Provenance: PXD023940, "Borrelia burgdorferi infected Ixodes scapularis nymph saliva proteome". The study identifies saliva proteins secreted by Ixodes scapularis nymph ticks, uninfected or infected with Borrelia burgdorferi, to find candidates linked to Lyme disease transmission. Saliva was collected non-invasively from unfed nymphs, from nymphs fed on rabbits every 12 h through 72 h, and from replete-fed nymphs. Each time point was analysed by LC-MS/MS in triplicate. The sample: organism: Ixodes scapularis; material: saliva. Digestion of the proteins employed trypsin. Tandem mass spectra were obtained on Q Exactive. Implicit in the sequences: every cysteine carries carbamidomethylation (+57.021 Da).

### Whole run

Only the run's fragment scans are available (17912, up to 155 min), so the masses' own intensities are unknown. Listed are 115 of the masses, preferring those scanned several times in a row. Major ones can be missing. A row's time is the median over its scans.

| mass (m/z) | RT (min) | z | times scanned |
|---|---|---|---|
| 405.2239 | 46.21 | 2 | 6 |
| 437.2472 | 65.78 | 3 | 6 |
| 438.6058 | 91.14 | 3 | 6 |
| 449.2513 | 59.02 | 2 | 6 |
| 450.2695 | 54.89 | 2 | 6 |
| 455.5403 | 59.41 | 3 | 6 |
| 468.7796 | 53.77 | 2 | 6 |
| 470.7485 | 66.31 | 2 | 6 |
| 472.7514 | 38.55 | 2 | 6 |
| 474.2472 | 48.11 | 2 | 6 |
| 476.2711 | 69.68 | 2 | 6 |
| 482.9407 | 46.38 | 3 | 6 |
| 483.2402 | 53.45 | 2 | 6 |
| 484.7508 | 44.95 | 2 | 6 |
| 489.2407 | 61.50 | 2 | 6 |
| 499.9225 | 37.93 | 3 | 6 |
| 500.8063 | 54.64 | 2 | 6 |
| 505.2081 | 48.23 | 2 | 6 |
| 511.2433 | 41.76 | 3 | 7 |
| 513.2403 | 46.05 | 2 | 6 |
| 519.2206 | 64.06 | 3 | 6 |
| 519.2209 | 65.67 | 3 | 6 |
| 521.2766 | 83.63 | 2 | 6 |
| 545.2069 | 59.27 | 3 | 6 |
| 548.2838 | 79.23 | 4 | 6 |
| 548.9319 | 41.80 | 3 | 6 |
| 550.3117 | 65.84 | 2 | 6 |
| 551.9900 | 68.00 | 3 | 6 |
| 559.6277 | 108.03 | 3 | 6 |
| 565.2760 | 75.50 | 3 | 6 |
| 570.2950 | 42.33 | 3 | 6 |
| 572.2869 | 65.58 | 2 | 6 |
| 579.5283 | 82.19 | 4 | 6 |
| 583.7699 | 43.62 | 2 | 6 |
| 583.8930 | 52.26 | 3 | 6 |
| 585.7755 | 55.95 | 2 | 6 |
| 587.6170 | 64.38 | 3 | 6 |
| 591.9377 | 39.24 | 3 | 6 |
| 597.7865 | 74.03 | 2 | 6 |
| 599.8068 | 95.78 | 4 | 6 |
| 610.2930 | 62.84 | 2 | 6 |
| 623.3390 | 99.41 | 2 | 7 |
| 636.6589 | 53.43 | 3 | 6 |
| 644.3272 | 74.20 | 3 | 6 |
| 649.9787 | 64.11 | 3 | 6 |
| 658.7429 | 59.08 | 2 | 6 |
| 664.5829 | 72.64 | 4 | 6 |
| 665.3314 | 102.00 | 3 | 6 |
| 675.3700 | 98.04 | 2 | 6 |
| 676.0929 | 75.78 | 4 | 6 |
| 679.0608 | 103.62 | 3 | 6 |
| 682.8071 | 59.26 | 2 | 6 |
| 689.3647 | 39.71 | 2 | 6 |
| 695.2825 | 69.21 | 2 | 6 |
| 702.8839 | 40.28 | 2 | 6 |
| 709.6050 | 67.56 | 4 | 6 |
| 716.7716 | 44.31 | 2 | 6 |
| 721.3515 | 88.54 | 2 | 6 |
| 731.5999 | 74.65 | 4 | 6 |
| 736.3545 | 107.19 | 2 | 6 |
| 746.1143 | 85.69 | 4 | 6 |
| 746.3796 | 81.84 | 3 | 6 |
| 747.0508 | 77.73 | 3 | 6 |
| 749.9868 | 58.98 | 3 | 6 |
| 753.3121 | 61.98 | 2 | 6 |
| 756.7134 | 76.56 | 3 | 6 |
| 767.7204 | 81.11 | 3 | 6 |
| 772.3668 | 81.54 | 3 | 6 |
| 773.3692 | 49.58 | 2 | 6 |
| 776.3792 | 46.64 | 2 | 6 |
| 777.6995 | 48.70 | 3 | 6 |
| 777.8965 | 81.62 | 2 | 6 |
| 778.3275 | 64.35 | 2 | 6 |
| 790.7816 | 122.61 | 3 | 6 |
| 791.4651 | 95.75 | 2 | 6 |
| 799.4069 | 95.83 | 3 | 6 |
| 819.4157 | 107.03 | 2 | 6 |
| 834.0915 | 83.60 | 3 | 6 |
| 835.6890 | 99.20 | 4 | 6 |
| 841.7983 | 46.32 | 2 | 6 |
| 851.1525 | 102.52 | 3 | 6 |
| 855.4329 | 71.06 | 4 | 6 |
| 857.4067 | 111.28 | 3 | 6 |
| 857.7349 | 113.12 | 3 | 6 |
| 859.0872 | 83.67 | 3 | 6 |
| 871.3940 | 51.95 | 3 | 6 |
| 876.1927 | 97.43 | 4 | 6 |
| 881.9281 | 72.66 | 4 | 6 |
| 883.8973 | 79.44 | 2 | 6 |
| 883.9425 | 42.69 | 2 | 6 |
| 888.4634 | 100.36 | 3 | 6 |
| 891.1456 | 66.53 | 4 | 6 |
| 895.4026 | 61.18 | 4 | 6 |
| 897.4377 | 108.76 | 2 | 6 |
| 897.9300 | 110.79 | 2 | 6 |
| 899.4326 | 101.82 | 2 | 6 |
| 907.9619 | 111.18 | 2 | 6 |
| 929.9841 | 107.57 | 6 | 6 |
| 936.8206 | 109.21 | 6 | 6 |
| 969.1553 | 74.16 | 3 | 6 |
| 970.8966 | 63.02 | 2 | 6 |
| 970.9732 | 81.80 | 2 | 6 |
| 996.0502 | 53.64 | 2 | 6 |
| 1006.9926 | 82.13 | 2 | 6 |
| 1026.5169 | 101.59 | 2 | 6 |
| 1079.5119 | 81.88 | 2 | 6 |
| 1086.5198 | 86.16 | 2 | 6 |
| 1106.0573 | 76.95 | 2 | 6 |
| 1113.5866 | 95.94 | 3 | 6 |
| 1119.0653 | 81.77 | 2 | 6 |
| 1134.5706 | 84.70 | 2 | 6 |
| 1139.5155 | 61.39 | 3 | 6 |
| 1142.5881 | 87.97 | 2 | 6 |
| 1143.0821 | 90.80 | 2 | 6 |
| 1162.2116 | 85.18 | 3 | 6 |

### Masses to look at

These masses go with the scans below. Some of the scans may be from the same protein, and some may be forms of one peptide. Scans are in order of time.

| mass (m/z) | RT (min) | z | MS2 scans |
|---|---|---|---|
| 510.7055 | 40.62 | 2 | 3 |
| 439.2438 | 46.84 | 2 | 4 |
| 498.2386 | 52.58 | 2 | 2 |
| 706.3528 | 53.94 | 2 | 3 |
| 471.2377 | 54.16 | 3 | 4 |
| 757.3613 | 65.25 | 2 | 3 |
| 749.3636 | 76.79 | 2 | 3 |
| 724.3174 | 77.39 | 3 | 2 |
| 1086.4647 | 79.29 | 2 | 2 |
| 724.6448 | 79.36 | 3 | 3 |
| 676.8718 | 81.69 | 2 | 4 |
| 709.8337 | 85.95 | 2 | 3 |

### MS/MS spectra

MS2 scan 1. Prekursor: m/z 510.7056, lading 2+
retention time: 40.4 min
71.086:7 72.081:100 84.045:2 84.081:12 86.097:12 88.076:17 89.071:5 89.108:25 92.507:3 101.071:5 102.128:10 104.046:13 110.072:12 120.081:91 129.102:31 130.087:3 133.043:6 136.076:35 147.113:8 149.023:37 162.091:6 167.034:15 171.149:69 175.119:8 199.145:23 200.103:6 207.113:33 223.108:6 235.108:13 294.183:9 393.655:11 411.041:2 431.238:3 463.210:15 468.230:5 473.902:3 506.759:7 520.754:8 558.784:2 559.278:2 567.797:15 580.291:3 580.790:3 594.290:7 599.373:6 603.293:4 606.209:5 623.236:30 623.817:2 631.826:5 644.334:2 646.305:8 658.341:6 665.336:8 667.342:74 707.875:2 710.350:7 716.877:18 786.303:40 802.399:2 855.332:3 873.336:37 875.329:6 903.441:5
Assigned peaks:
- 175.12: y(1) +R
- 463.21: y(3) +CQ
- 623.24: y(4) +C
- 786.30: y(5) +Y
- 393.66: y(5)^2
- 873.34: y(6) +S
- 235.11: b(2) +FS
- 606.21: y(4)-17
- 855.33: y(6)-18
- 207.11: a(2)
- 84.05: Imm-Q-17
- 101.07: Imm-Q
- 120.08: Imm-F
- 133.04: Imm-C(cam)
- 136.08: Imm-Y
Proposed peptides:
1. FSYCCQR, probability 99%

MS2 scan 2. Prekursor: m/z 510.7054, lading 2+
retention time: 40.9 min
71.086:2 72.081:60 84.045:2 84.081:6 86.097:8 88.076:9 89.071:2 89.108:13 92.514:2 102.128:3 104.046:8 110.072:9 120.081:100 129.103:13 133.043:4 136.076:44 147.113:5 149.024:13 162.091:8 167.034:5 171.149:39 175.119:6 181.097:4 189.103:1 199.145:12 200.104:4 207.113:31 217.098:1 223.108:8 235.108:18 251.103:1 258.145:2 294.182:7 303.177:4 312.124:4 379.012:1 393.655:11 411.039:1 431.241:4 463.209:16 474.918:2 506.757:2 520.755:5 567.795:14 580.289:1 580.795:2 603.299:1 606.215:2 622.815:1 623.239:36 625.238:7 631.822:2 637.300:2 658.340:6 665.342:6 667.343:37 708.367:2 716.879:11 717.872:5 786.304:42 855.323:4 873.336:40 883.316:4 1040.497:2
Same precursor as scan 1. The peaks in common include that scan's b(2), y(1), y(3), y(4), y(5), y(5)^2 and y(6).
Assigned peaks:
- 175.12: y(1) +R
- 303.18: y(2) +Q
- 463.21: y(3) +C
- 623.24: y(4) +C
- 312.12: y(4)^2
- 786.30: y(5) +Y
- 393.66: y(5)^2
- 873.34: y(6) +S
- 235.11: b(2) +FS
- 606.22: y(4)-17
- 855.32: y(6)-18
- 217.10: b(2)-18
- 207.11: a(2)
- 223.11: internal-SY-28
- 251.10: internal-SY
- 84.05: Imm-Q-17
- 120.08: Imm-F
- 133.04: Imm-C(cam)
- 136.08: Imm-Y
Proposed peptides:
1. FSYCCQR, probability 99%

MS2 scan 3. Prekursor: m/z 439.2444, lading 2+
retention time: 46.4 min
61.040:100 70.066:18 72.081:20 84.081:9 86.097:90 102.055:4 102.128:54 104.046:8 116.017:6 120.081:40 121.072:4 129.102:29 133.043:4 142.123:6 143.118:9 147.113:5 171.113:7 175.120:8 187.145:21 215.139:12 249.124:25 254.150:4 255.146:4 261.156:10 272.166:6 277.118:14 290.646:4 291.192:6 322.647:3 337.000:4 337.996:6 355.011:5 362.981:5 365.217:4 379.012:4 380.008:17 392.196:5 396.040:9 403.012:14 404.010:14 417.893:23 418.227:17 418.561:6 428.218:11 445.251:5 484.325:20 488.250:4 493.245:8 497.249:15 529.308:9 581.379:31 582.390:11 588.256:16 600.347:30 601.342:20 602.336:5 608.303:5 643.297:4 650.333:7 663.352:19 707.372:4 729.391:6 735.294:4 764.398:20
Assigned peaks:
- 147.11: y(1) +K
- 261.16: y(2) +N
- 392.20: y(3) +M
- 493.25: y(4) +T
- 663.35: y(6) +GI
- 764.40: y(7) +T
- 215.14: b(2) +IT
- 129.10: y(1)-18
- 254.15: b(3)-18
- 187.15: a(2)
- 84.08: Imm-K-17
- 86.10: Imm-L/I
Proposed peptides:
1. ITGITMNK, probability 99%

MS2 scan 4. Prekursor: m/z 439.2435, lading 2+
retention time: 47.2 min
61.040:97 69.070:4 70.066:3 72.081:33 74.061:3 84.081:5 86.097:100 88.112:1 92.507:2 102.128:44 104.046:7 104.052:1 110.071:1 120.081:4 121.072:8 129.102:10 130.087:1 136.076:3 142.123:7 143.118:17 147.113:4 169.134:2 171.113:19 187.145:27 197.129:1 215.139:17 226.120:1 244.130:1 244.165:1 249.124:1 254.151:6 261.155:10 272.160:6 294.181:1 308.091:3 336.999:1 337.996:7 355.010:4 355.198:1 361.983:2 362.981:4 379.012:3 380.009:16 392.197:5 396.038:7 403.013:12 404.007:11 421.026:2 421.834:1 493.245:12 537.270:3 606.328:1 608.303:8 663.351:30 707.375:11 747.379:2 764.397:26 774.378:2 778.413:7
Same precursor as scan 3. The peaks in common include that scan's b(2), y(1), y(2), y(3), y(4), y(6) and y(7).
Assigned peaks:
- 147.11: y(1) +K
- 261.16: y(2) +N
- 392.20: y(3) +M
- 493.25: y(4) +T
- 606.33: y(5) +I
- 663.35: y(6) +G
- 764.40: y(7) +T
- 215.14: b(2) +IT
- 272.16: b(3) +G
- 129.10: y(1)-18
- 130.09: y(1)-17
- 244.13: y(2)-17
- 197.13: b(2)-18
- 254.15: b(3)-18
- 187.15: a(2)
- 244.17: a(3)
- 143.12: internal-GI-28
- 171.11: internal-GI
- 74.06: Imm-T
- 84.08: Imm-K-17
- 86.10: Imm-L/I
- 104.05: Imm-M
Proposed peptides:
1. ITGITMNK, probability 99%

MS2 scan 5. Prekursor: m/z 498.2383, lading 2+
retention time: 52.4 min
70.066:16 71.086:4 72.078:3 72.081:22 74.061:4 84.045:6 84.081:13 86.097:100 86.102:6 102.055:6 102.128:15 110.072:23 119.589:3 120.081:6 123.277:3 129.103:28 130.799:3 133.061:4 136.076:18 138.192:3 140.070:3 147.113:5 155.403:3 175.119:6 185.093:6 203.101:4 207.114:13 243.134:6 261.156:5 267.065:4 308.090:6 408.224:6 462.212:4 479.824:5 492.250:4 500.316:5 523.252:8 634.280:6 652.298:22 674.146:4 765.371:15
Assigned peaks:
- 147.11: y(1) +K
- 261.16: y(2) +N
- 408.22: y(3) +F
- 523.25: y(4) +D
- 652.30: y(5) +E
- 129.10: y(1)-18
- 634.28: y(5)-18
- 102.06: a(1)
- 203.10: a(2)
- 243.13: internal-LE
- 74.06: Imm-T
- 84.05: Imm-E-18
- 84.08: Imm-K-17
- 86.10: Imm-L/I
- 120.08: Imm-F
Proposed peptides:
1. ETLEDFNK, probability 99%

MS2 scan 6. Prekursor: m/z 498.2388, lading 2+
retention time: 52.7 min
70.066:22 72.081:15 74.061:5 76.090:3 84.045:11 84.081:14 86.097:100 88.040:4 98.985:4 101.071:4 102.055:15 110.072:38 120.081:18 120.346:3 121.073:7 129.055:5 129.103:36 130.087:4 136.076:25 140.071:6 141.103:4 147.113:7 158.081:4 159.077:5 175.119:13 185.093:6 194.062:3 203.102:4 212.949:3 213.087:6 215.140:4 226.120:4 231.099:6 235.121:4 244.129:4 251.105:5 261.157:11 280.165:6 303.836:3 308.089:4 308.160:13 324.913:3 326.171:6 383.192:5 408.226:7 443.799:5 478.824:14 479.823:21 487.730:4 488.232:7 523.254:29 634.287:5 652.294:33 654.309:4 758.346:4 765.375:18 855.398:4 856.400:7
Same precursor as scan 5 and at about the same time. Shared peaks include that scan's y(1), y(2), y(3), y(4) and y(5).
Assigned peaks:
- 147.11: y(1) +K
- 261.16: y(2) +N
- 408.23: y(3) +F
- 523.25: y(4) +D
- 652.29: y(5) +E
- 765.38: y(6) +L
- 383.19: y(6)^2
- 231.10: b(2) +ET
- 129.10: y(1)-18
- 130.09: y(1)-17
- 244.13: y(2)-17
- 634.29: y(5)-18
- 213.09: b(2)-18
- 326.17: b(3)-18
- 102.06: a(1)
- 203.10: a(2)
- 215.14: internal-TL
- 74.06: Imm-T
- 84.05: Imm-E-18
- 84.08: Imm-K-17
- 86.10: Imm-L/I
- 88.04: Imm-D
- 120.08: Imm-F
Proposed peptides:
1. ETLEDFNK, probability 99%

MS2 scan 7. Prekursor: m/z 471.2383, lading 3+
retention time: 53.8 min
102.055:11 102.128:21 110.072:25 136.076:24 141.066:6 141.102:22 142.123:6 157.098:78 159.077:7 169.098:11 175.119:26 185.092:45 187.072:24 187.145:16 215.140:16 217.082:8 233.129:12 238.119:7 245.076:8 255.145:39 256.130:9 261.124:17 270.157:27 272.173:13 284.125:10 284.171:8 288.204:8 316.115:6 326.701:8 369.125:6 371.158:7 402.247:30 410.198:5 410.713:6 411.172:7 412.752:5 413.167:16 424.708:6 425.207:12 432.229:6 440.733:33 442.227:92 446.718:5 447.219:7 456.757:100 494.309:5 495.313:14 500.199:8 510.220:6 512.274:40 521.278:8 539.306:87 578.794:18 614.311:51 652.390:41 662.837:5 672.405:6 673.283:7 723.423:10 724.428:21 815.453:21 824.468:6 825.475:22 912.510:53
Assigned peaks:
- 175.12: y(1) +R
- 288.20: y(2) +I
- 402.25: y(3) +N
- 539.31: y(4) +H
- 270.16: y(4)^2
- 652.39: y(5) +I
- 326.70: y(5)^2
- 815.45: y(6) +Y
- 912.51: y(7) +P
- 456.76: y(7)^2
- 521.28: y(8)^2 +E
- 578.79: y(9)^2 +D
- 614.31: y(10)^2 +A
- 662.84: y(11)^2 +P
- 442.23: y(11)^3
- 185.09: b(2) +SP
- 256.13: b(3) +A
- 371.16: b(4) +D
- 500.20: b(5) +E
- 512.27: y(8)-18^2
- 238.12: b(3)-18
- 157.10: a(2)
- 141.10: internal-PA-28
- 159.08: internal-AD-28
- 169.10: internal-PA
- 187.07: internal-AD
- 217.08: internal-DE-28
- 233.13: internal-PY-28
- 245.08: internal-DE
- 261.12: internal-PY
- 284.13: internal-PAD
- 316.12: internal-ADE
- 413.17: internal-PADE
- 510.22: internal-PADEP
- 673.28: internal-PADEPY
- 102.06: Imm-E
- 110.07: Imm-H
- 136.08: Imm-Y
Proposed peptides:
1. SPADEPYIHNIR, probability 99%

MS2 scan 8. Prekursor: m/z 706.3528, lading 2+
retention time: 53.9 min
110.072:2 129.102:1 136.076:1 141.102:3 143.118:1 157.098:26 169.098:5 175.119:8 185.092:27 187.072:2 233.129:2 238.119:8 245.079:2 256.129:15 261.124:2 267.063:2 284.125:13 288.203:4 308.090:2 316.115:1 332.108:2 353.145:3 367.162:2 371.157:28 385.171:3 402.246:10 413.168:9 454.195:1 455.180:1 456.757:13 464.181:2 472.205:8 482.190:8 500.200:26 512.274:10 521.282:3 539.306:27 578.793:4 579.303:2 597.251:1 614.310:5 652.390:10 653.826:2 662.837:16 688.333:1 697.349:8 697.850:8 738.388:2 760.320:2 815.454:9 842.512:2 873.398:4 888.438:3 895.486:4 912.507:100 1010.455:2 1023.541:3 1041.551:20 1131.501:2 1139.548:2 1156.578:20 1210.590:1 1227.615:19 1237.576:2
Same neutral mass as scan 7, in a different charge state and at about the same time. Shared peaks include that scan's y(5), y(6), y(7), y(7)^2, y(8)^2, y(9)^2, y(10)^2 and y(11)^2.
Assigned peaks:
- 175.12: y(1) +R
- 288.20: y(2) +I
- 402.25: y(3) +N
- 539.31: y(4) +H
- 652.39: y(5) +I
- 815.45: y(6) +Y
- 912.51: y(7) +P
- 456.76: y(7)^2
- 1041.55: y(8) +E
- 521.28: y(8)^2
- 1156.58: y(9) +D
- 578.79: y(9)^2
- 1227.62: y(10) +A
- 614.31: y(10)^2
- 662.84: y(11)^2 +P
- 185.09: b(2) +SP
- 256.13: b(3) +A
- 371.16: b(4) +D
- 500.20: b(5) +E
- 597.25: b(6) +P
- 760.32: b(7) +Y
- 873.40: b(8) +I
- 1010.46: b(9) +H
- 1237.58: b(11) +NI
- 895.49: y(7)-17
- 1023.54: y(8)-18
- 512.27: y(8)-18^2
- 1139.55: y(9)-17
- 1210.59: y(10)-17
- 653.83: y(11)-18^2
- 238.12: b(3)-18
- 353.15: b(4)-18
- 482.19: b(5)-18
- 157.10: a(2)
- 472.21: a(5)
- 697.35: precursor-18^2
- 141.10: internal-PA-28
- 169.10: internal-PA
- 187.07: internal-AD
- 233.13: internal-PY-28
- 245.08: internal-DE
- 261.12: internal-PY
- 284.13: internal-PAD
- 316.12: internal-ADE
- 413.17: internal-PADE
- 110.07: Imm-H
- 136.08: Imm-Y
- 697.85: precursor-18^2+i
Proposed peptides:
1. SPADEPYIHNIR, probability 99%

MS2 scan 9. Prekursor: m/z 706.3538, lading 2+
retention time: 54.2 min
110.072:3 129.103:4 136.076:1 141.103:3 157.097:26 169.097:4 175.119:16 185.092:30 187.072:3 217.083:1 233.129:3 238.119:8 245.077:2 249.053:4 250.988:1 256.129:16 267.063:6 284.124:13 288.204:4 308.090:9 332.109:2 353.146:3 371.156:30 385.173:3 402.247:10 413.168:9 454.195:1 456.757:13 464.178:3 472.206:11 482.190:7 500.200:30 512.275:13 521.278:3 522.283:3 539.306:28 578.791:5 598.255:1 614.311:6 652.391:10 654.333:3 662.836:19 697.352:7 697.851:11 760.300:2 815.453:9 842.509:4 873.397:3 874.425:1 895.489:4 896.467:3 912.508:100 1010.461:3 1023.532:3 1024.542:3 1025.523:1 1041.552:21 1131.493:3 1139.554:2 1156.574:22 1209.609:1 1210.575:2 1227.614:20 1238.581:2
The same neutral mass as scan 7, in a different charge state and at about the same time. Recurring here: scan 7's y(5), y(6), y(7), y(7)^2, y(8)^2, y(9)^2, y(10)^2 and y(11)^2.
Assigned peaks:
- 175.12: y(1) +R
- 288.20: y(2) +I
- 402.25: y(3) +N
- 539.31: y(4) +H
- 652.39: y(5) +I
- 815.45: y(6) +Y
- 912.51: y(7) +P
- 456.76: y(7)^2
- 1041.55: y(8) +E
- 521.28: y(8)^2
- 1156.57: y(9) +D
- 578.79: y(9)^2
- 1227.61: y(10) +A
- 614.31: y(10)^2
- 662.84: y(11)^2 +P
- 185.09: b(2) +SP
- 256.13: b(3) +A
- 371.16: b(4) +D
- 500.20: b(5) +E
- 873.40: b(8) +PYI
- 1010.46: b(9) +H
- 522.28: y(4)-17
- 1023.53: y(8)-18
- 512.28: y(8)-18^2
- 1139.55: y(9)-17
- 1209.61: y(10)-18
- 238.12: b(3)-18
- 353.15: b(4)-18
- 482.19: b(5)-18
- 157.10: a(2)
- 472.21: a(5)
- 697.35: precursor-18^2
- 141.10: internal-PA-28
- 169.10: internal-PA
- 187.07: internal-AD
- 217.08: internal-DE-28
- 245.08: internal-DE
- 284.12: internal-PAD
- 413.17: internal-PADE
- 110.07: Imm-H
- 136.08: Imm-Y
- 697.85: precursor-18^2+i
- 1024.54: y(8)-18+i
Proposed peptides:
1. SPADEPYIHNIR, probability 99%

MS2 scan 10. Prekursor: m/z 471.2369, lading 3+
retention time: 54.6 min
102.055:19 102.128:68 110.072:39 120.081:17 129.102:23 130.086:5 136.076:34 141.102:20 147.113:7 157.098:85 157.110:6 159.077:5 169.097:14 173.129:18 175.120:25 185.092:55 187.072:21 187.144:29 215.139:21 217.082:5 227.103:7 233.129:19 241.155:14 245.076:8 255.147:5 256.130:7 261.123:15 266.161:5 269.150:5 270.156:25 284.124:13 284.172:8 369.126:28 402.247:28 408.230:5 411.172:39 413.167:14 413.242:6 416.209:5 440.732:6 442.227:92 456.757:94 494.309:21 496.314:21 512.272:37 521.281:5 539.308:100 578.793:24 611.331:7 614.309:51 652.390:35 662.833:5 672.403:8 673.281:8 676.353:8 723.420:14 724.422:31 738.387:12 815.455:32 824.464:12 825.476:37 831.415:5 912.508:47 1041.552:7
Same neutral mass as scan 8, in a different charge state. Recurring here: that scan's y(6), y(7), y(7)^2, y(8), y(8)^2, y(9)^2, y(10)^2 and y(11)^2.
Assigned peaks:
- 175.12: y(1) +R
- 402.25: y(3) +NI
- 539.31: y(4) +H
- 270.16: y(4)^2
- 652.39: y(5) +I
- 815.46: y(6) +Y
- 408.23: y(6)^2
- 912.51: y(7) +P
- 456.76: y(7)^2
- 1041.55: y(8) +E
- 521.28: y(8)^2
- 578.79: y(9)^2 +D
- 614.31: y(10)^2 +A
- 662.83: y(11)^2 +P
- 442.23: y(11)^3
- 185.09: b(2) +SP
- 256.13: b(3) +A
- 157.11: y(1)-18
- 512.27: y(8)-18^2
- 157.10: a(2)
- 141.10: internal-PA-28
- 159.08: internal-AD-28
- 169.10: internal-PA
- 187.07: internal-AD
- 217.08: internal-DE-28
- 227.10: internal-EP
- 233.13: internal-PY-28
- 245.08: internal-DE
- 261.12: internal-PY
- 284.12: internal-PAD
- 413.17: internal-PADE
- 673.28: internal-PADEPY
- 102.06: Imm-E
- 110.07: Imm-H
- 136.08: Imm-Y
Proposed peptides:
1. SPADEPYIHNIR, probability 99%

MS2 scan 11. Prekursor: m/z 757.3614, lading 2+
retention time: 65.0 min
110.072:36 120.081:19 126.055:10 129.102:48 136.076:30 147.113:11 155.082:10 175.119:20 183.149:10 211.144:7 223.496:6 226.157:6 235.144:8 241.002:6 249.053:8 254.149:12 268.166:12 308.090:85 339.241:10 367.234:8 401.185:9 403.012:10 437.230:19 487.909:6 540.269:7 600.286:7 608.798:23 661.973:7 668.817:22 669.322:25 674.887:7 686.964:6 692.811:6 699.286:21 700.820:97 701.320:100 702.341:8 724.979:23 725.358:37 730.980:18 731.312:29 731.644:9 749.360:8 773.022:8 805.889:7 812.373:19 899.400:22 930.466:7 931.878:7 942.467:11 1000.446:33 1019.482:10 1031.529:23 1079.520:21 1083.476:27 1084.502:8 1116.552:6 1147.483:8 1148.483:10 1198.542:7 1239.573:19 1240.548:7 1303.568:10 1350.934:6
Assigned peaks:
- 175.12: y(1) +R
- 699.29: y(5)
- 812.37: y(6) +L
- 899.40: y(7) +S
- 1000.45: y(8) +T
- 1147.48: y(9) +M(ox)
- 1303.57: y(11) +GV
- 700.82: y(12)^2 +P
- 211.14: b(2) +LP
- 268.17: b(3) +G
- 367.23: b(4) +V
- 702.34: b(7) +M(ox)TS
- 1239.57: y(11)-64
- 668.82: y(12)-64^2
- 183.15: a(2)
- 339.24: a(4)
- 725.36: precursor-64^2
- 254.15: internal-PGV
- 401.19: internal-PGVM(ox)
- 136.08: Imm-Y
- 669.32: y(12)-64^2+i
- 701.32: y(12)^2+i
- 1148.48: y(9)+i
Proposed peptides:
1. LPGVM(ox)TSLSNYCR, probability 99%

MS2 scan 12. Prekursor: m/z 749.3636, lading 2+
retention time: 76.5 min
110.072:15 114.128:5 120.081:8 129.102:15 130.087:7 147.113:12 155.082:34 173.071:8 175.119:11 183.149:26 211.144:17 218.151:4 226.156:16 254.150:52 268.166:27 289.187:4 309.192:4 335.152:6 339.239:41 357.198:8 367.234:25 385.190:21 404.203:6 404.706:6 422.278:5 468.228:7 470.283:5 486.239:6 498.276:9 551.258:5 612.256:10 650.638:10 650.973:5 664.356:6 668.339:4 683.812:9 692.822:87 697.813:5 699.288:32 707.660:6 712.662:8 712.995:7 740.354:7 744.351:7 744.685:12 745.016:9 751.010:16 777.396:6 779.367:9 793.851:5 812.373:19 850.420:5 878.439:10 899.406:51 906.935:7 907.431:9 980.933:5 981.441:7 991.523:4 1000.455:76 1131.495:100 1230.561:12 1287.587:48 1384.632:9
Against scan 11, this peptide measures about 16.00 Da lighter. The peaks in common include that scan's b(2), b(3), b(4), y(1), y(5), y(6), y(7) and y(8). Shifted by that mass, divided by the ion's charge: scan 11's y(9) to 1131.50, y(11) to 1287.59, y(12)^2 to 692.82.
Assigned peaks:
- 175.12: y(1) +R
- 335.15: y(2) +C
- 612.26: y(4) +NY
- 699.29: y(5) +S
- 812.37: y(6) +L
- 899.41: y(7) +S
- 1000.46: y(8) +T
- 1131.50: y(9) +M
- 1230.56: y(10) +V
- 1287.59: y(11) +G
- 1384.63: y(12) +P
- 692.82: y(12)^2
- 211.14: b(2) +LP
- 268.17: b(3) +G
- 367.23: b(4) +V
- 498.28: b(5) +M
- 683.81: y(12)-18^2
- 668.34: b(7)-18
- 183.15: a(2)
- 339.24: a(4)
- 470.28: a(5)
- 740.35: precursor-18^2
- 155.08: internal-PG
- 254.15: internal-PGV
- 385.19: internal-PGVM
- 486.24: internal-PGVMT
Proposed peptides:
1. LPGVMTSLSNYCR, probability 99%

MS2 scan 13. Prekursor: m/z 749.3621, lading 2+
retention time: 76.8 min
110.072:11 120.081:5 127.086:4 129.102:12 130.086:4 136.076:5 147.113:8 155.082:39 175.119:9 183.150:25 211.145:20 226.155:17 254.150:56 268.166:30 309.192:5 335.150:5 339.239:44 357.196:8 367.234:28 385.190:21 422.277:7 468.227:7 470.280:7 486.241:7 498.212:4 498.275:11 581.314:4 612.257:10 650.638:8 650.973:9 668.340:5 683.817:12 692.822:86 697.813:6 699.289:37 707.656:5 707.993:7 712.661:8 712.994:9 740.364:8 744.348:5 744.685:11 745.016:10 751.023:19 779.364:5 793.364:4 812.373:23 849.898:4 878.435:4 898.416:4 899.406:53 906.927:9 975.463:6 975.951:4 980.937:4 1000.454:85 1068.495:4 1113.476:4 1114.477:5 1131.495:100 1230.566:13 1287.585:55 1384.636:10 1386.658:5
The same precursor as scan 12 and at about the same time. Recurring here: scan 12's y(6), y(7), y(8), y(9), y(10), y(11), y(12) and y(12)^2.
Assigned peaks:
- 175.12: y(1) +R
- 335.15: y(2) +C
- 498.21: y(3) +Y
- 612.26: y(4) +N
- 699.29: y(5) +S
- 812.37: y(6) +L
- 899.41: y(7) +S
- 1000.45: y(8) +T
- 1131.50: y(9) +M
- 1230.57: y(10) +V
- 1287.59: y(11) +G
- 1384.64: y(12) +P
- 692.82: y(12)^2
- 211.15: b(2) +LP
- 268.17: b(3) +G
- 367.23: b(4) +V
- 498.28: b(5) +M
- 1113.48: y(9)-18
- 1114.48: y(9)-17
- 683.82: y(12)-18^2
- 581.31: b(6)-18
- 668.34: b(7)-18
- 183.15: a(2)
- 339.24: a(4)
- 470.28: a(5)
- 740.36: precursor-18^2
- 127.09: internal-PG-28
- 155.08: internal-PG
- 254.15: internal-PGV
- 385.19: internal-PGVM
- 486.24: internal-PGVMT
- 136.08: Imm-Y
Proposed peptides:
1. LPGVMTSLSNYCR, probability 99%

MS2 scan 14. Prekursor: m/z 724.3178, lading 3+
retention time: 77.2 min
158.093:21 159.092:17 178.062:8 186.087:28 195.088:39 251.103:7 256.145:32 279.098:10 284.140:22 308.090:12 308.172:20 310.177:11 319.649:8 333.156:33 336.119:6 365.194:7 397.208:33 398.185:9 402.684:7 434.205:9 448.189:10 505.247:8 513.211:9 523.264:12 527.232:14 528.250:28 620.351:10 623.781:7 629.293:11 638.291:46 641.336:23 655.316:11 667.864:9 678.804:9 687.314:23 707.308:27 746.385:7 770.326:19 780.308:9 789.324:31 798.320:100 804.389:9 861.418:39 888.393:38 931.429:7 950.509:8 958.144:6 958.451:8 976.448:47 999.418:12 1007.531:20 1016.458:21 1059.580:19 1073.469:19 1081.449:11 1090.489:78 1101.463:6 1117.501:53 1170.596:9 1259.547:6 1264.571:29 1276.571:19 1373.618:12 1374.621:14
Assigned peaks:
- 310.18: y(2) +YK
- 397.21: y(3) +S
- 528.25: y(4) +M
- 641.34: y(5) +L
- 861.42: y(7) +GY
- 976.45: y(8) +D
- 1090.49: y(9) +N
- 1276.57: y(10) +W
- 1373.62: y(11) +P
- 687.31: y(11)^2
- 195.09: b(2) +GH
- 308.17: b(3) +I
- 365.19: b(4) +G
- 523.26: b(6) +SA
- 638.29: b(7) +D
- 319.65: b(7)^2
- 798.32: b(8) +C
- 448.19: b(9)^2 +P
- 1081.45: b(10) +W
- 1073.47: y(9)-17
- 1259.55: y(10)-17
- 678.80: y(11)-17^2
- 505.25: b(6)-18
- 780.31: b(8)-18
- 770.33: a(8)
- 251.10: internal-SY
- 256.15: internal-PW-28
- 284.14: internal-PW
- 336.12: internal-DGY
- 398.19: internal-PWN
- 513.21: internal-PWND
- 159.09: Imm-W
- 1374.62: y(11)+i
Proposed peptides:
1. GHIGSADCPWNDGYLMSYK, probability 99%

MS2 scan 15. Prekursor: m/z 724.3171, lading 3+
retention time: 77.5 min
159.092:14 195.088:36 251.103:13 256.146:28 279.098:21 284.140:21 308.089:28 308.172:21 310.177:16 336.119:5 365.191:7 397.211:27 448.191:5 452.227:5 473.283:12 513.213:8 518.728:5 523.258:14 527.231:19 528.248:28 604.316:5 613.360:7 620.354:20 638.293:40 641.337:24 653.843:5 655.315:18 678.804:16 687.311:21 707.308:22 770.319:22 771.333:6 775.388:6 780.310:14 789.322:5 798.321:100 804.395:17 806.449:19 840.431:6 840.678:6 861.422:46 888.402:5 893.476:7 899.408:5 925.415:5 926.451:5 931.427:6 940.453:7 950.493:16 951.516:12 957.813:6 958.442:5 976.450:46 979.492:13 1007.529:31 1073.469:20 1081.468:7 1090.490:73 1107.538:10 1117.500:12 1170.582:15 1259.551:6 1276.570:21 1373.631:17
The same precursor as scan 14 and at about the same time. Recurring here: scan 14's y(4), y(5), y(7), y(8), y(9), y(10), y(11) and y(11)^2.
Assigned peaks:
- 310.18: y(2) +YK
- 397.21: y(3) +S
- 528.25: y(4) +M
- 641.34: y(5) +L
- 804.40: y(6) +Y
- 861.42: y(7) +G
- 976.45: y(8) +D
- 1090.49: y(9) +N
- 1276.57: y(10) +W
- 1373.63: y(11) +P
- 687.31: y(11)^2
- 195.09: b(2) +GH
- 308.17: b(3) +I
- 365.19: b(4) +G
- 452.23: b(5) +S
- 523.26: b(6) +A
- 638.29: b(7) +D
- 798.32: b(8) +C
- 448.19: b(9)^2 +P
- 1081.47: b(10) +W
- 958.44: y(8)-18
- 1073.47: y(9)-17
- 1259.55: y(10)-17
- 678.80: y(11)-17^2
- 780.31: b(8)-18
- 251.10: internal-SY
- 256.15: internal-PW-28
- 284.14: internal-PW
- 336.12: internal-DGY
- 513.21: internal-PWND
- 159.09: Imm-W
Proposed peptides:
1. GHIGSADCPWNDGYLMSYK, probability 99%

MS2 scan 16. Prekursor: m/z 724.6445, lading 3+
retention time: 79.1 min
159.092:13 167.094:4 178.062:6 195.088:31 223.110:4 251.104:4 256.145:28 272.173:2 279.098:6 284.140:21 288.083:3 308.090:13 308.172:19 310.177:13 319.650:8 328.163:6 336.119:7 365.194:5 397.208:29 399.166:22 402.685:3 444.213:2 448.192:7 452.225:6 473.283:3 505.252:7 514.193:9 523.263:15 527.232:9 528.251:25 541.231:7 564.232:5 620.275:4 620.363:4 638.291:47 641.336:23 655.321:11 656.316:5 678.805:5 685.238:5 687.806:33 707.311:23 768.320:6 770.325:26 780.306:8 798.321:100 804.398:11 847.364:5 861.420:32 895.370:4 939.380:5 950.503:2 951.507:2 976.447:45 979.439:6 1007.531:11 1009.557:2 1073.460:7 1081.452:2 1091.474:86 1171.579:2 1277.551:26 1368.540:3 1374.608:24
Assigned peaks:
- 310.18: y(2) +YK
- 397.21: y(3) +S
- 528.25: y(4) +M
- 641.34: y(5) +L
- 804.40: y(6) +Y
- 861.42: y(7) +G
- 976.45: y(8) +D
- 1091.47: y(9) +D
- 1277.55: y(10) +W
- 1374.61: y(11) +P
- 687.81: y(11)^2
- 195.09: b(2) +GH
- 308.17: b(3) +I
- 365.19: b(4) +G
- 452.23: b(5) +S
- 523.26: b(6) +A
- 638.29: b(7) +D
- 319.65: b(7)^2
- 798.32: b(8) +C
- 895.37: b(9) +P
- 448.19: b(9)^2
- 1081.45: b(10) +W
- 541.23: b(10)^2
- 1368.54: b(13) +DDG
- 1073.46: y(9)-18
- 678.81: y(11)-18^2
- 505.25: b(6)-18
- 620.28: b(7)-18
- 780.31: b(8)-18
- 167.09: a(2)
- 770.33: a(8)
- 223.11: internal-SY-28
- 251.10: internal-SY
- 256.15: internal-PW-28
- 284.14: internal-PW
- 288.08: internal-DDG
- 336.12: internal-DGY
- 399.17: internal-PWD
- 514.19: internal-PWDD
- 159.09: Imm-W
Proposed peptides:
1. GHIGSADCPWDDGYLMSYK, probability 99%

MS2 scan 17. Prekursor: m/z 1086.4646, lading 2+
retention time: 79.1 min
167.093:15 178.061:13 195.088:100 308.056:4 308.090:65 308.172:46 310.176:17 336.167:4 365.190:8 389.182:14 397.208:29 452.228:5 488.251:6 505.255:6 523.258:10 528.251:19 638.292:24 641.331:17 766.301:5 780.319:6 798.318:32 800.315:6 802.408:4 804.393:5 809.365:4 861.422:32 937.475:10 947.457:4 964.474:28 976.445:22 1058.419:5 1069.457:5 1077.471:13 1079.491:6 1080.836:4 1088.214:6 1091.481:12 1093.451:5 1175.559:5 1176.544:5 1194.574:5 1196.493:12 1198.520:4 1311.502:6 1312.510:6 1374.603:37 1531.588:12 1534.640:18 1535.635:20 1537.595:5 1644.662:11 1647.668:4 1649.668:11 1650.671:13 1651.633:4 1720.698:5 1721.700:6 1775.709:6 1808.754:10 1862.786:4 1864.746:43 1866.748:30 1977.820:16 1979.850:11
The same neutral mass as scan 16, at another charge and at about the same time. Recurring here: scan 16's y(3), y(4), y(5), y(6), y(7), y(8), y(9) and y(11).
Assigned peaks:
- 310.18: y(2) +YK
- 397.21: y(3) +S
- 528.25: y(4) +M
- 641.33: y(5) +L
- 804.39: y(6) +Y
- 861.42: y(7) +G
- 976.45: y(8) +D
- 1091.48: y(9) +D
- 1374.60: y(11) +PW
- 1534.64: y(12) +C
- 1649.67: y(13) +D
- 1720.70: y(14) +A
- 1864.75: y(16) +GS
- 1977.82: y(17) +I
- 195.09: b(2) +GH
- 308.17: b(3) +I
- 365.19: b(4) +G
- 452.23: b(5) +S
- 523.26: b(6) +A
- 638.29: b(7) +D
- 798.32: b(8) +C
- 1196.49: b(11) +PWD
- 1311.50: b(12) +D
- 1531.59: b(14) +GY
- 766.30: b(14)^2
- 1644.66: b(15) +L
- 1775.71: b(16) +M
- 505.26: b(6)-18
- 780.32: b(8)-18
- 167.09: a(2)
- 1077.47: precursor-18^2
- 1312.51: b(12)+i
- 1535.64: y(12)+i
- 1650.67: y(13)+i
- 1721.70: y(14)+i
Proposed peptides:
1. GHIGSADCPWDDGYLMSYK, probability 99%

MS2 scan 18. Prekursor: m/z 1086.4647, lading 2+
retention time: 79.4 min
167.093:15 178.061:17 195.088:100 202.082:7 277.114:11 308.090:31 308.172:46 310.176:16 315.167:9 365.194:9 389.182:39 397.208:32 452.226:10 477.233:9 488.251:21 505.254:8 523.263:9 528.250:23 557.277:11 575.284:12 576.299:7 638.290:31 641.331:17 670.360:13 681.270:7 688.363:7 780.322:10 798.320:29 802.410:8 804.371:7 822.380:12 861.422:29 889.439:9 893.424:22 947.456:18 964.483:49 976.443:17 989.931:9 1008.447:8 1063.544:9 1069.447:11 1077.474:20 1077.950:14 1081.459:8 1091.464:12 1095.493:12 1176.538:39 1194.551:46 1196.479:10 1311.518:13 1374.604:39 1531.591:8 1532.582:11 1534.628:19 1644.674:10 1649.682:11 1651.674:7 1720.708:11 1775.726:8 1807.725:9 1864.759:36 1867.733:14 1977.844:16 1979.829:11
The same precursor as scan 17 and at about the same time. Shared peaks include scan 17's y(7), y(8), y(9), y(11), y(12), y(14), y(16) and y(17).
Assigned peaks:
- 310.18: y(2) +YK
- 397.21: y(3) +S
- 528.25: y(4) +M
- 641.33: y(5) +L
- 861.42: y(7) +GY
- 976.44: y(8) +D
- 1091.46: y(9) +D
- 1374.60: y(11) +PW
- 1534.63: y(12) +C
- 1720.71: y(14) +AD
- 1807.73: y(15) +S
- 1864.76: y(16) +G
- 1977.84: y(17) +I
- 195.09: b(2) +GH
- 308.17: b(3) +I
- 365.19: b(4) +G
- 452.23: b(5) +S
- 523.26: b(6) +A
- 638.29: b(7) +D
- 798.32: b(8) +C
- 1081.46: b(10) +PW
- 1196.48: b(11) +D
- 1311.52: b(12) +D
- 1531.59: b(14) +GY
- 1644.67: b(15) +L
- 1775.73: b(16) +M
- 505.25: b(6)-18
- 167.09: a(2)
- 1077.95: precursor-17^2
- 1532.58: b(14)+i
Proposed peptides:
1. GHIGSADCPWDDGYLMSYK, probability 99%

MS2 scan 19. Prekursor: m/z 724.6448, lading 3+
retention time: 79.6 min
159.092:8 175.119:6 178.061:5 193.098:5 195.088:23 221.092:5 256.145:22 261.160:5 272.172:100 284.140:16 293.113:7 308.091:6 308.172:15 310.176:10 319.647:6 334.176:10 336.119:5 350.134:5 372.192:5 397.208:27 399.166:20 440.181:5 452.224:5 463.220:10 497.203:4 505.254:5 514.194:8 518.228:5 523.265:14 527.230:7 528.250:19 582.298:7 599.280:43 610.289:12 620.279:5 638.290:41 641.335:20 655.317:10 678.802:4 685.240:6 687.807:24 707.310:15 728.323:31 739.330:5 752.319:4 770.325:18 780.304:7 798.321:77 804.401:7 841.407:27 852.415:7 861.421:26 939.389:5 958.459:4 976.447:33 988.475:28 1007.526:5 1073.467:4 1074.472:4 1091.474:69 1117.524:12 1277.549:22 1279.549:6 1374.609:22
Same precursor as scan 16. The peaks in common include scan 16's y(5), y(6), y(7), y(8), y(9), y(10), y(11) and y(11)^2.
Assigned peaks:
- 310.18: y(2) +YK
- 397.21: y(3) +S
- 528.25: y(4) +M
- 641.34: y(5) +L
- 804.40: y(6) +Y
- 861.42: y(7) +G
- 976.45: y(8) +D
- 1091.47: y(9) +D
- 1277.55: y(10) +W
- 1374.61: y(11) +P
- 687.81: y(11)^2
- 195.09: b(2) +GH
- 308.17: b(3) +I
- 452.22: b(5) +GS
- 523.27: b(6) +A
- 638.29: b(7) +D
- 319.65: b(7)^2
- 798.32: b(8) +C
- 1073.47: y(9)-18
- 678.80: y(11)-18^2
- 505.25: b(6)-18
- 620.28: b(7)-18
- 780.30: b(8)-18
- 770.33: a(8)
- 193.10: internal-GY-28
- 221.09: internal-GY
- 256.15: internal-PW-28
- 284.14: internal-PW
- 334.18: internal-GYL
- 336.12: internal-DGY
- 399.17: internal-PWD
- 514.19: internal-PWDD
- 159.09: Imm-W
- 1074.47: y(9)-18+i
Proposed peptides:
1. GHIGSADCPWDDGYLMSYK, probability 99%

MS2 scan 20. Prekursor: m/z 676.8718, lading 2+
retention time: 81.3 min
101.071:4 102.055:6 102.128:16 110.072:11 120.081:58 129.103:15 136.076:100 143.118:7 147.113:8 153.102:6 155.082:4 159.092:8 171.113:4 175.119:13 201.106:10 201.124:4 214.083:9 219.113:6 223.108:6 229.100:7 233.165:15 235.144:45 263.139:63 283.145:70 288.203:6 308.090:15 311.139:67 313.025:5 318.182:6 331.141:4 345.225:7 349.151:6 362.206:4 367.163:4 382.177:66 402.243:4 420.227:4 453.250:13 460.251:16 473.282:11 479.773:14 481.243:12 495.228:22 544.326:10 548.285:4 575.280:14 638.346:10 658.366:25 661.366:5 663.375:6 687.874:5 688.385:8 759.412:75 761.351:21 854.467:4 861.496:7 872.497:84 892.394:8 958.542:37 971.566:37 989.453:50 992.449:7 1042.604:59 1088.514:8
Assigned peaks:
- 175.12: y(1) +R
- 288.20: y(2) +L
- 402.24: y(3) +N
- 473.28: y(4) +A
- 544.33: y(5) +A
- 658.37: y(6) +N
- 759.41: y(7) +T
- 872.50: y(8) +L
- 971.57: y(9) +V
- 1042.60: y(10) +A
- 311.14: b(2) +YF
- 382.18: b(3) +A
- 481.24: b(4) +V
- 283.15: a(2)
- 453.25: a(4)
- 143.12: internal-AV-28
- 171.11: internal-AV
- 219.11: internal-FA
- 318.18: internal-FAV
- 120.08: Imm-F
- 136.08: Imm-Y
Proposed peptides:
1. YFAVLTNAANLR, probability 99%

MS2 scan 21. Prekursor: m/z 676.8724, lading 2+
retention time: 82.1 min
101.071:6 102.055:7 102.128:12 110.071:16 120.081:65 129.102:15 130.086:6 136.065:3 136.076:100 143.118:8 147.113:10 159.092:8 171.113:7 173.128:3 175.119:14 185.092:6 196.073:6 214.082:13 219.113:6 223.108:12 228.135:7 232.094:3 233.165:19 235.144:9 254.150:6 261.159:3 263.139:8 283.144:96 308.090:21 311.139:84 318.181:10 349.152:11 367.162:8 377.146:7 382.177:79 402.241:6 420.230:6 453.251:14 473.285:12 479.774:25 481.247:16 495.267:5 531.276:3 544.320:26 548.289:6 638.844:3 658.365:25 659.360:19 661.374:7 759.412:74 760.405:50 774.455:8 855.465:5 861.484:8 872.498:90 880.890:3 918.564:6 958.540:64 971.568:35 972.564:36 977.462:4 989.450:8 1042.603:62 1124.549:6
The same precursor as scan 20. Recurring here: that scan's y(1), y(4), y(5), y(6), y(7), y(8), y(9) and y(10).
Assigned peaks:
- 175.12: y(1) +R
- 473.29: y(4) +ANL
- 544.32: y(5) +A
- 658.37: y(6) +N
- 759.41: y(7) +T
- 872.50: y(8) +L
- 971.57: y(9) +V
- 1042.60: y(10) +A
- 311.14: b(2) +YF
- 382.18: b(3) +A
- 481.25: b(4) +V
- 855.47: y(8)-17
- 283.14: a(2)
- 453.25: a(4)
- 143.12: internal-AV-28
- 171.11: internal-AV
- 219.11: internal-FA
- 228.14: internal-NL
- 318.18: internal-FAV
- 120.08: Imm-F
- 136.08: Imm-Y
- 972.56: y(9)+i
Proposed peptides:
1. YFAVLTNAANLR, probability 99%

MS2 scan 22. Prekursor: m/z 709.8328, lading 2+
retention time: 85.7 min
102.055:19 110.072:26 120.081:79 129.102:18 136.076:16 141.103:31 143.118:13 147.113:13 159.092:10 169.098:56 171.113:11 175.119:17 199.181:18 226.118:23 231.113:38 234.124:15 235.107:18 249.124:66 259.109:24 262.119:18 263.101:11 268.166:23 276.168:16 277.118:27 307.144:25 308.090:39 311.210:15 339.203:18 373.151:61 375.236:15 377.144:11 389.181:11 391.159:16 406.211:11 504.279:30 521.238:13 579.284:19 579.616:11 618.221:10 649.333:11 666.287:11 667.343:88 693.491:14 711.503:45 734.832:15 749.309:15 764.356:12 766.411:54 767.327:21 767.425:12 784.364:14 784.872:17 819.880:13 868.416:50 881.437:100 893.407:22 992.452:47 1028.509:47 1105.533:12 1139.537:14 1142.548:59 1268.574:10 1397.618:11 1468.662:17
Assigned peaks:
- 175.12: y(1) +R
- 276.17: y(2) +T
- 375.24: y(3) +V
- 504.28: y(4) +E
- 667.34: y(5) +Y
- 766.41: y(6) +V
- 881.44: y(7) +D
- 1028.51: y(8) +F
- 1142.55: y(9) +N
- 277.12: b(2) +EF
- 391.16: b(3) +N
- 649.33: y(5)-18
- 259.11: b(2)-18
- 373.15: b(3)-18
- 102.06: a(1)
- 249.12: a(2)
- 234.12: internal-FN-28
- 235.11: internal-FD-28
- 262.12: internal-FN
- 263.10: internal-FD
- 377.14: internal-NFD
- 120.08: Imm-F
- 136.08: Imm-Y
Proposed peptides:
1. EFNFDVYEVTR, probability 99%

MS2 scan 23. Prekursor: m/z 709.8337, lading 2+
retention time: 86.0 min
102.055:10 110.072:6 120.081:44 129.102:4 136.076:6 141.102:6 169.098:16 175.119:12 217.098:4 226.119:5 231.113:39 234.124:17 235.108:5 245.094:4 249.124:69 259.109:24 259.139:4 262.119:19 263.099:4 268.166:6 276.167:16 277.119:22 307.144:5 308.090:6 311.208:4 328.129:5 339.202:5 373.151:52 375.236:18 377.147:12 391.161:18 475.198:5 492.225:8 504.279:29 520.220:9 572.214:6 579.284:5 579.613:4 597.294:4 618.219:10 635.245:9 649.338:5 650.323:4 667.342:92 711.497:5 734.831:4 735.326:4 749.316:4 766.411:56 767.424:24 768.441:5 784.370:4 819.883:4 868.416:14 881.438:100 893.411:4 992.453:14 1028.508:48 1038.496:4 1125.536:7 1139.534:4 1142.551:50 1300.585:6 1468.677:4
The same precursor as scan 22 and at about the same time. Recurring here: that scan's y(2), y(3), y(4), y(5), y(6), y(7), y(8) and y(9).
Assigned peaks:
- 175.12: y(1) +R
- 276.17: y(2) +T
- 375.24: y(3) +V
- 504.28: y(4) +E
- 667.34: y(5) +Y
- 766.41: y(6) +V
- 881.44: y(7) +D
- 1028.51: y(8) +F
- 1142.55: y(9) +N
- 277.12: b(2) +EF
- 391.16: b(3) +N
- 259.14: y(2)-17
- 649.34: y(5)-18
- 259.11: b(2)-18
- 373.15: b(3)-18
- 520.22: b(4)-18
- 635.25: b(5)-18
- 102.06: a(1)
- 249.12: a(2)
- 234.12: internal-FN-28
- 262.12: internal-FN
- 377.15: internal-NFD
- 120.08: Imm-F
- 136.08: Imm-Y
Proposed peptides:
1. EFNFDVYEVTR, probability 99%

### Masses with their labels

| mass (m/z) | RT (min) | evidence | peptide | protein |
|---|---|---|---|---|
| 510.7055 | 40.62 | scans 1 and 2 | FSYCCQR | Truncated secreted metalloprotease (Q8MVB0) |
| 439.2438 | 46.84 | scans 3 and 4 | ITGITMNK | Truncated secreted metalloprotease (Q8MVB0) |
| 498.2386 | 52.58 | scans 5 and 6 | ETLEDFNK | a variant or close relative of Truncated secreted metalloprotease (Q8MVB0) |
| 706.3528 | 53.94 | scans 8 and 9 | SPADEPYIHNIR | Truncated secreted metalloprotease (Q8MVB0) |
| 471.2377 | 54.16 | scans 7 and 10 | SPADEPYIHNIR | Truncated secreted metalloprotease (Q8MVB0) |
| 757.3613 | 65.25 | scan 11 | LPGVM(ox)TSLSNYCR | Truncated secreted metalloprotease (Q8MVB0) |
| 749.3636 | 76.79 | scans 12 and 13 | LPGVMTSLSNYCR | Truncated secreted metalloprotease (Q8MVB0) |
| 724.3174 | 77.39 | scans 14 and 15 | GHIGSADCPWNDGYLMSYK | a variant or close relative of Truncated secreted metalloprotease (Q8MVB0) |
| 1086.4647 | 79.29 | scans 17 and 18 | GHIGSADCPWDDGYLMSYK | Truncated secreted metalloprotease (Q8MVB0) |
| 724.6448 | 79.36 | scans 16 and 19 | GHIGSADCPWDDGYLMSYK | Truncated secreted metalloprotease (Q8MVB0) |
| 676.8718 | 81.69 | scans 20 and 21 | YFAVLTNAANLR | Truncated secreted metalloprotease (Q8MVB0) |
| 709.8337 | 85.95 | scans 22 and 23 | EFNFDVYEVTR | Truncated secreted metalloprotease (Q8MVB0) |

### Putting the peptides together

- Scans 1, 2, 3, 4, 5, 6, 7, 8, 9, 10, 11, 12, 13, 14, 15, 16, 17, 18, 19, 20, 21, 22 and 23: 9 peptides of Truncated secreted metalloprotease (Q8MVB0) or of its close relatives.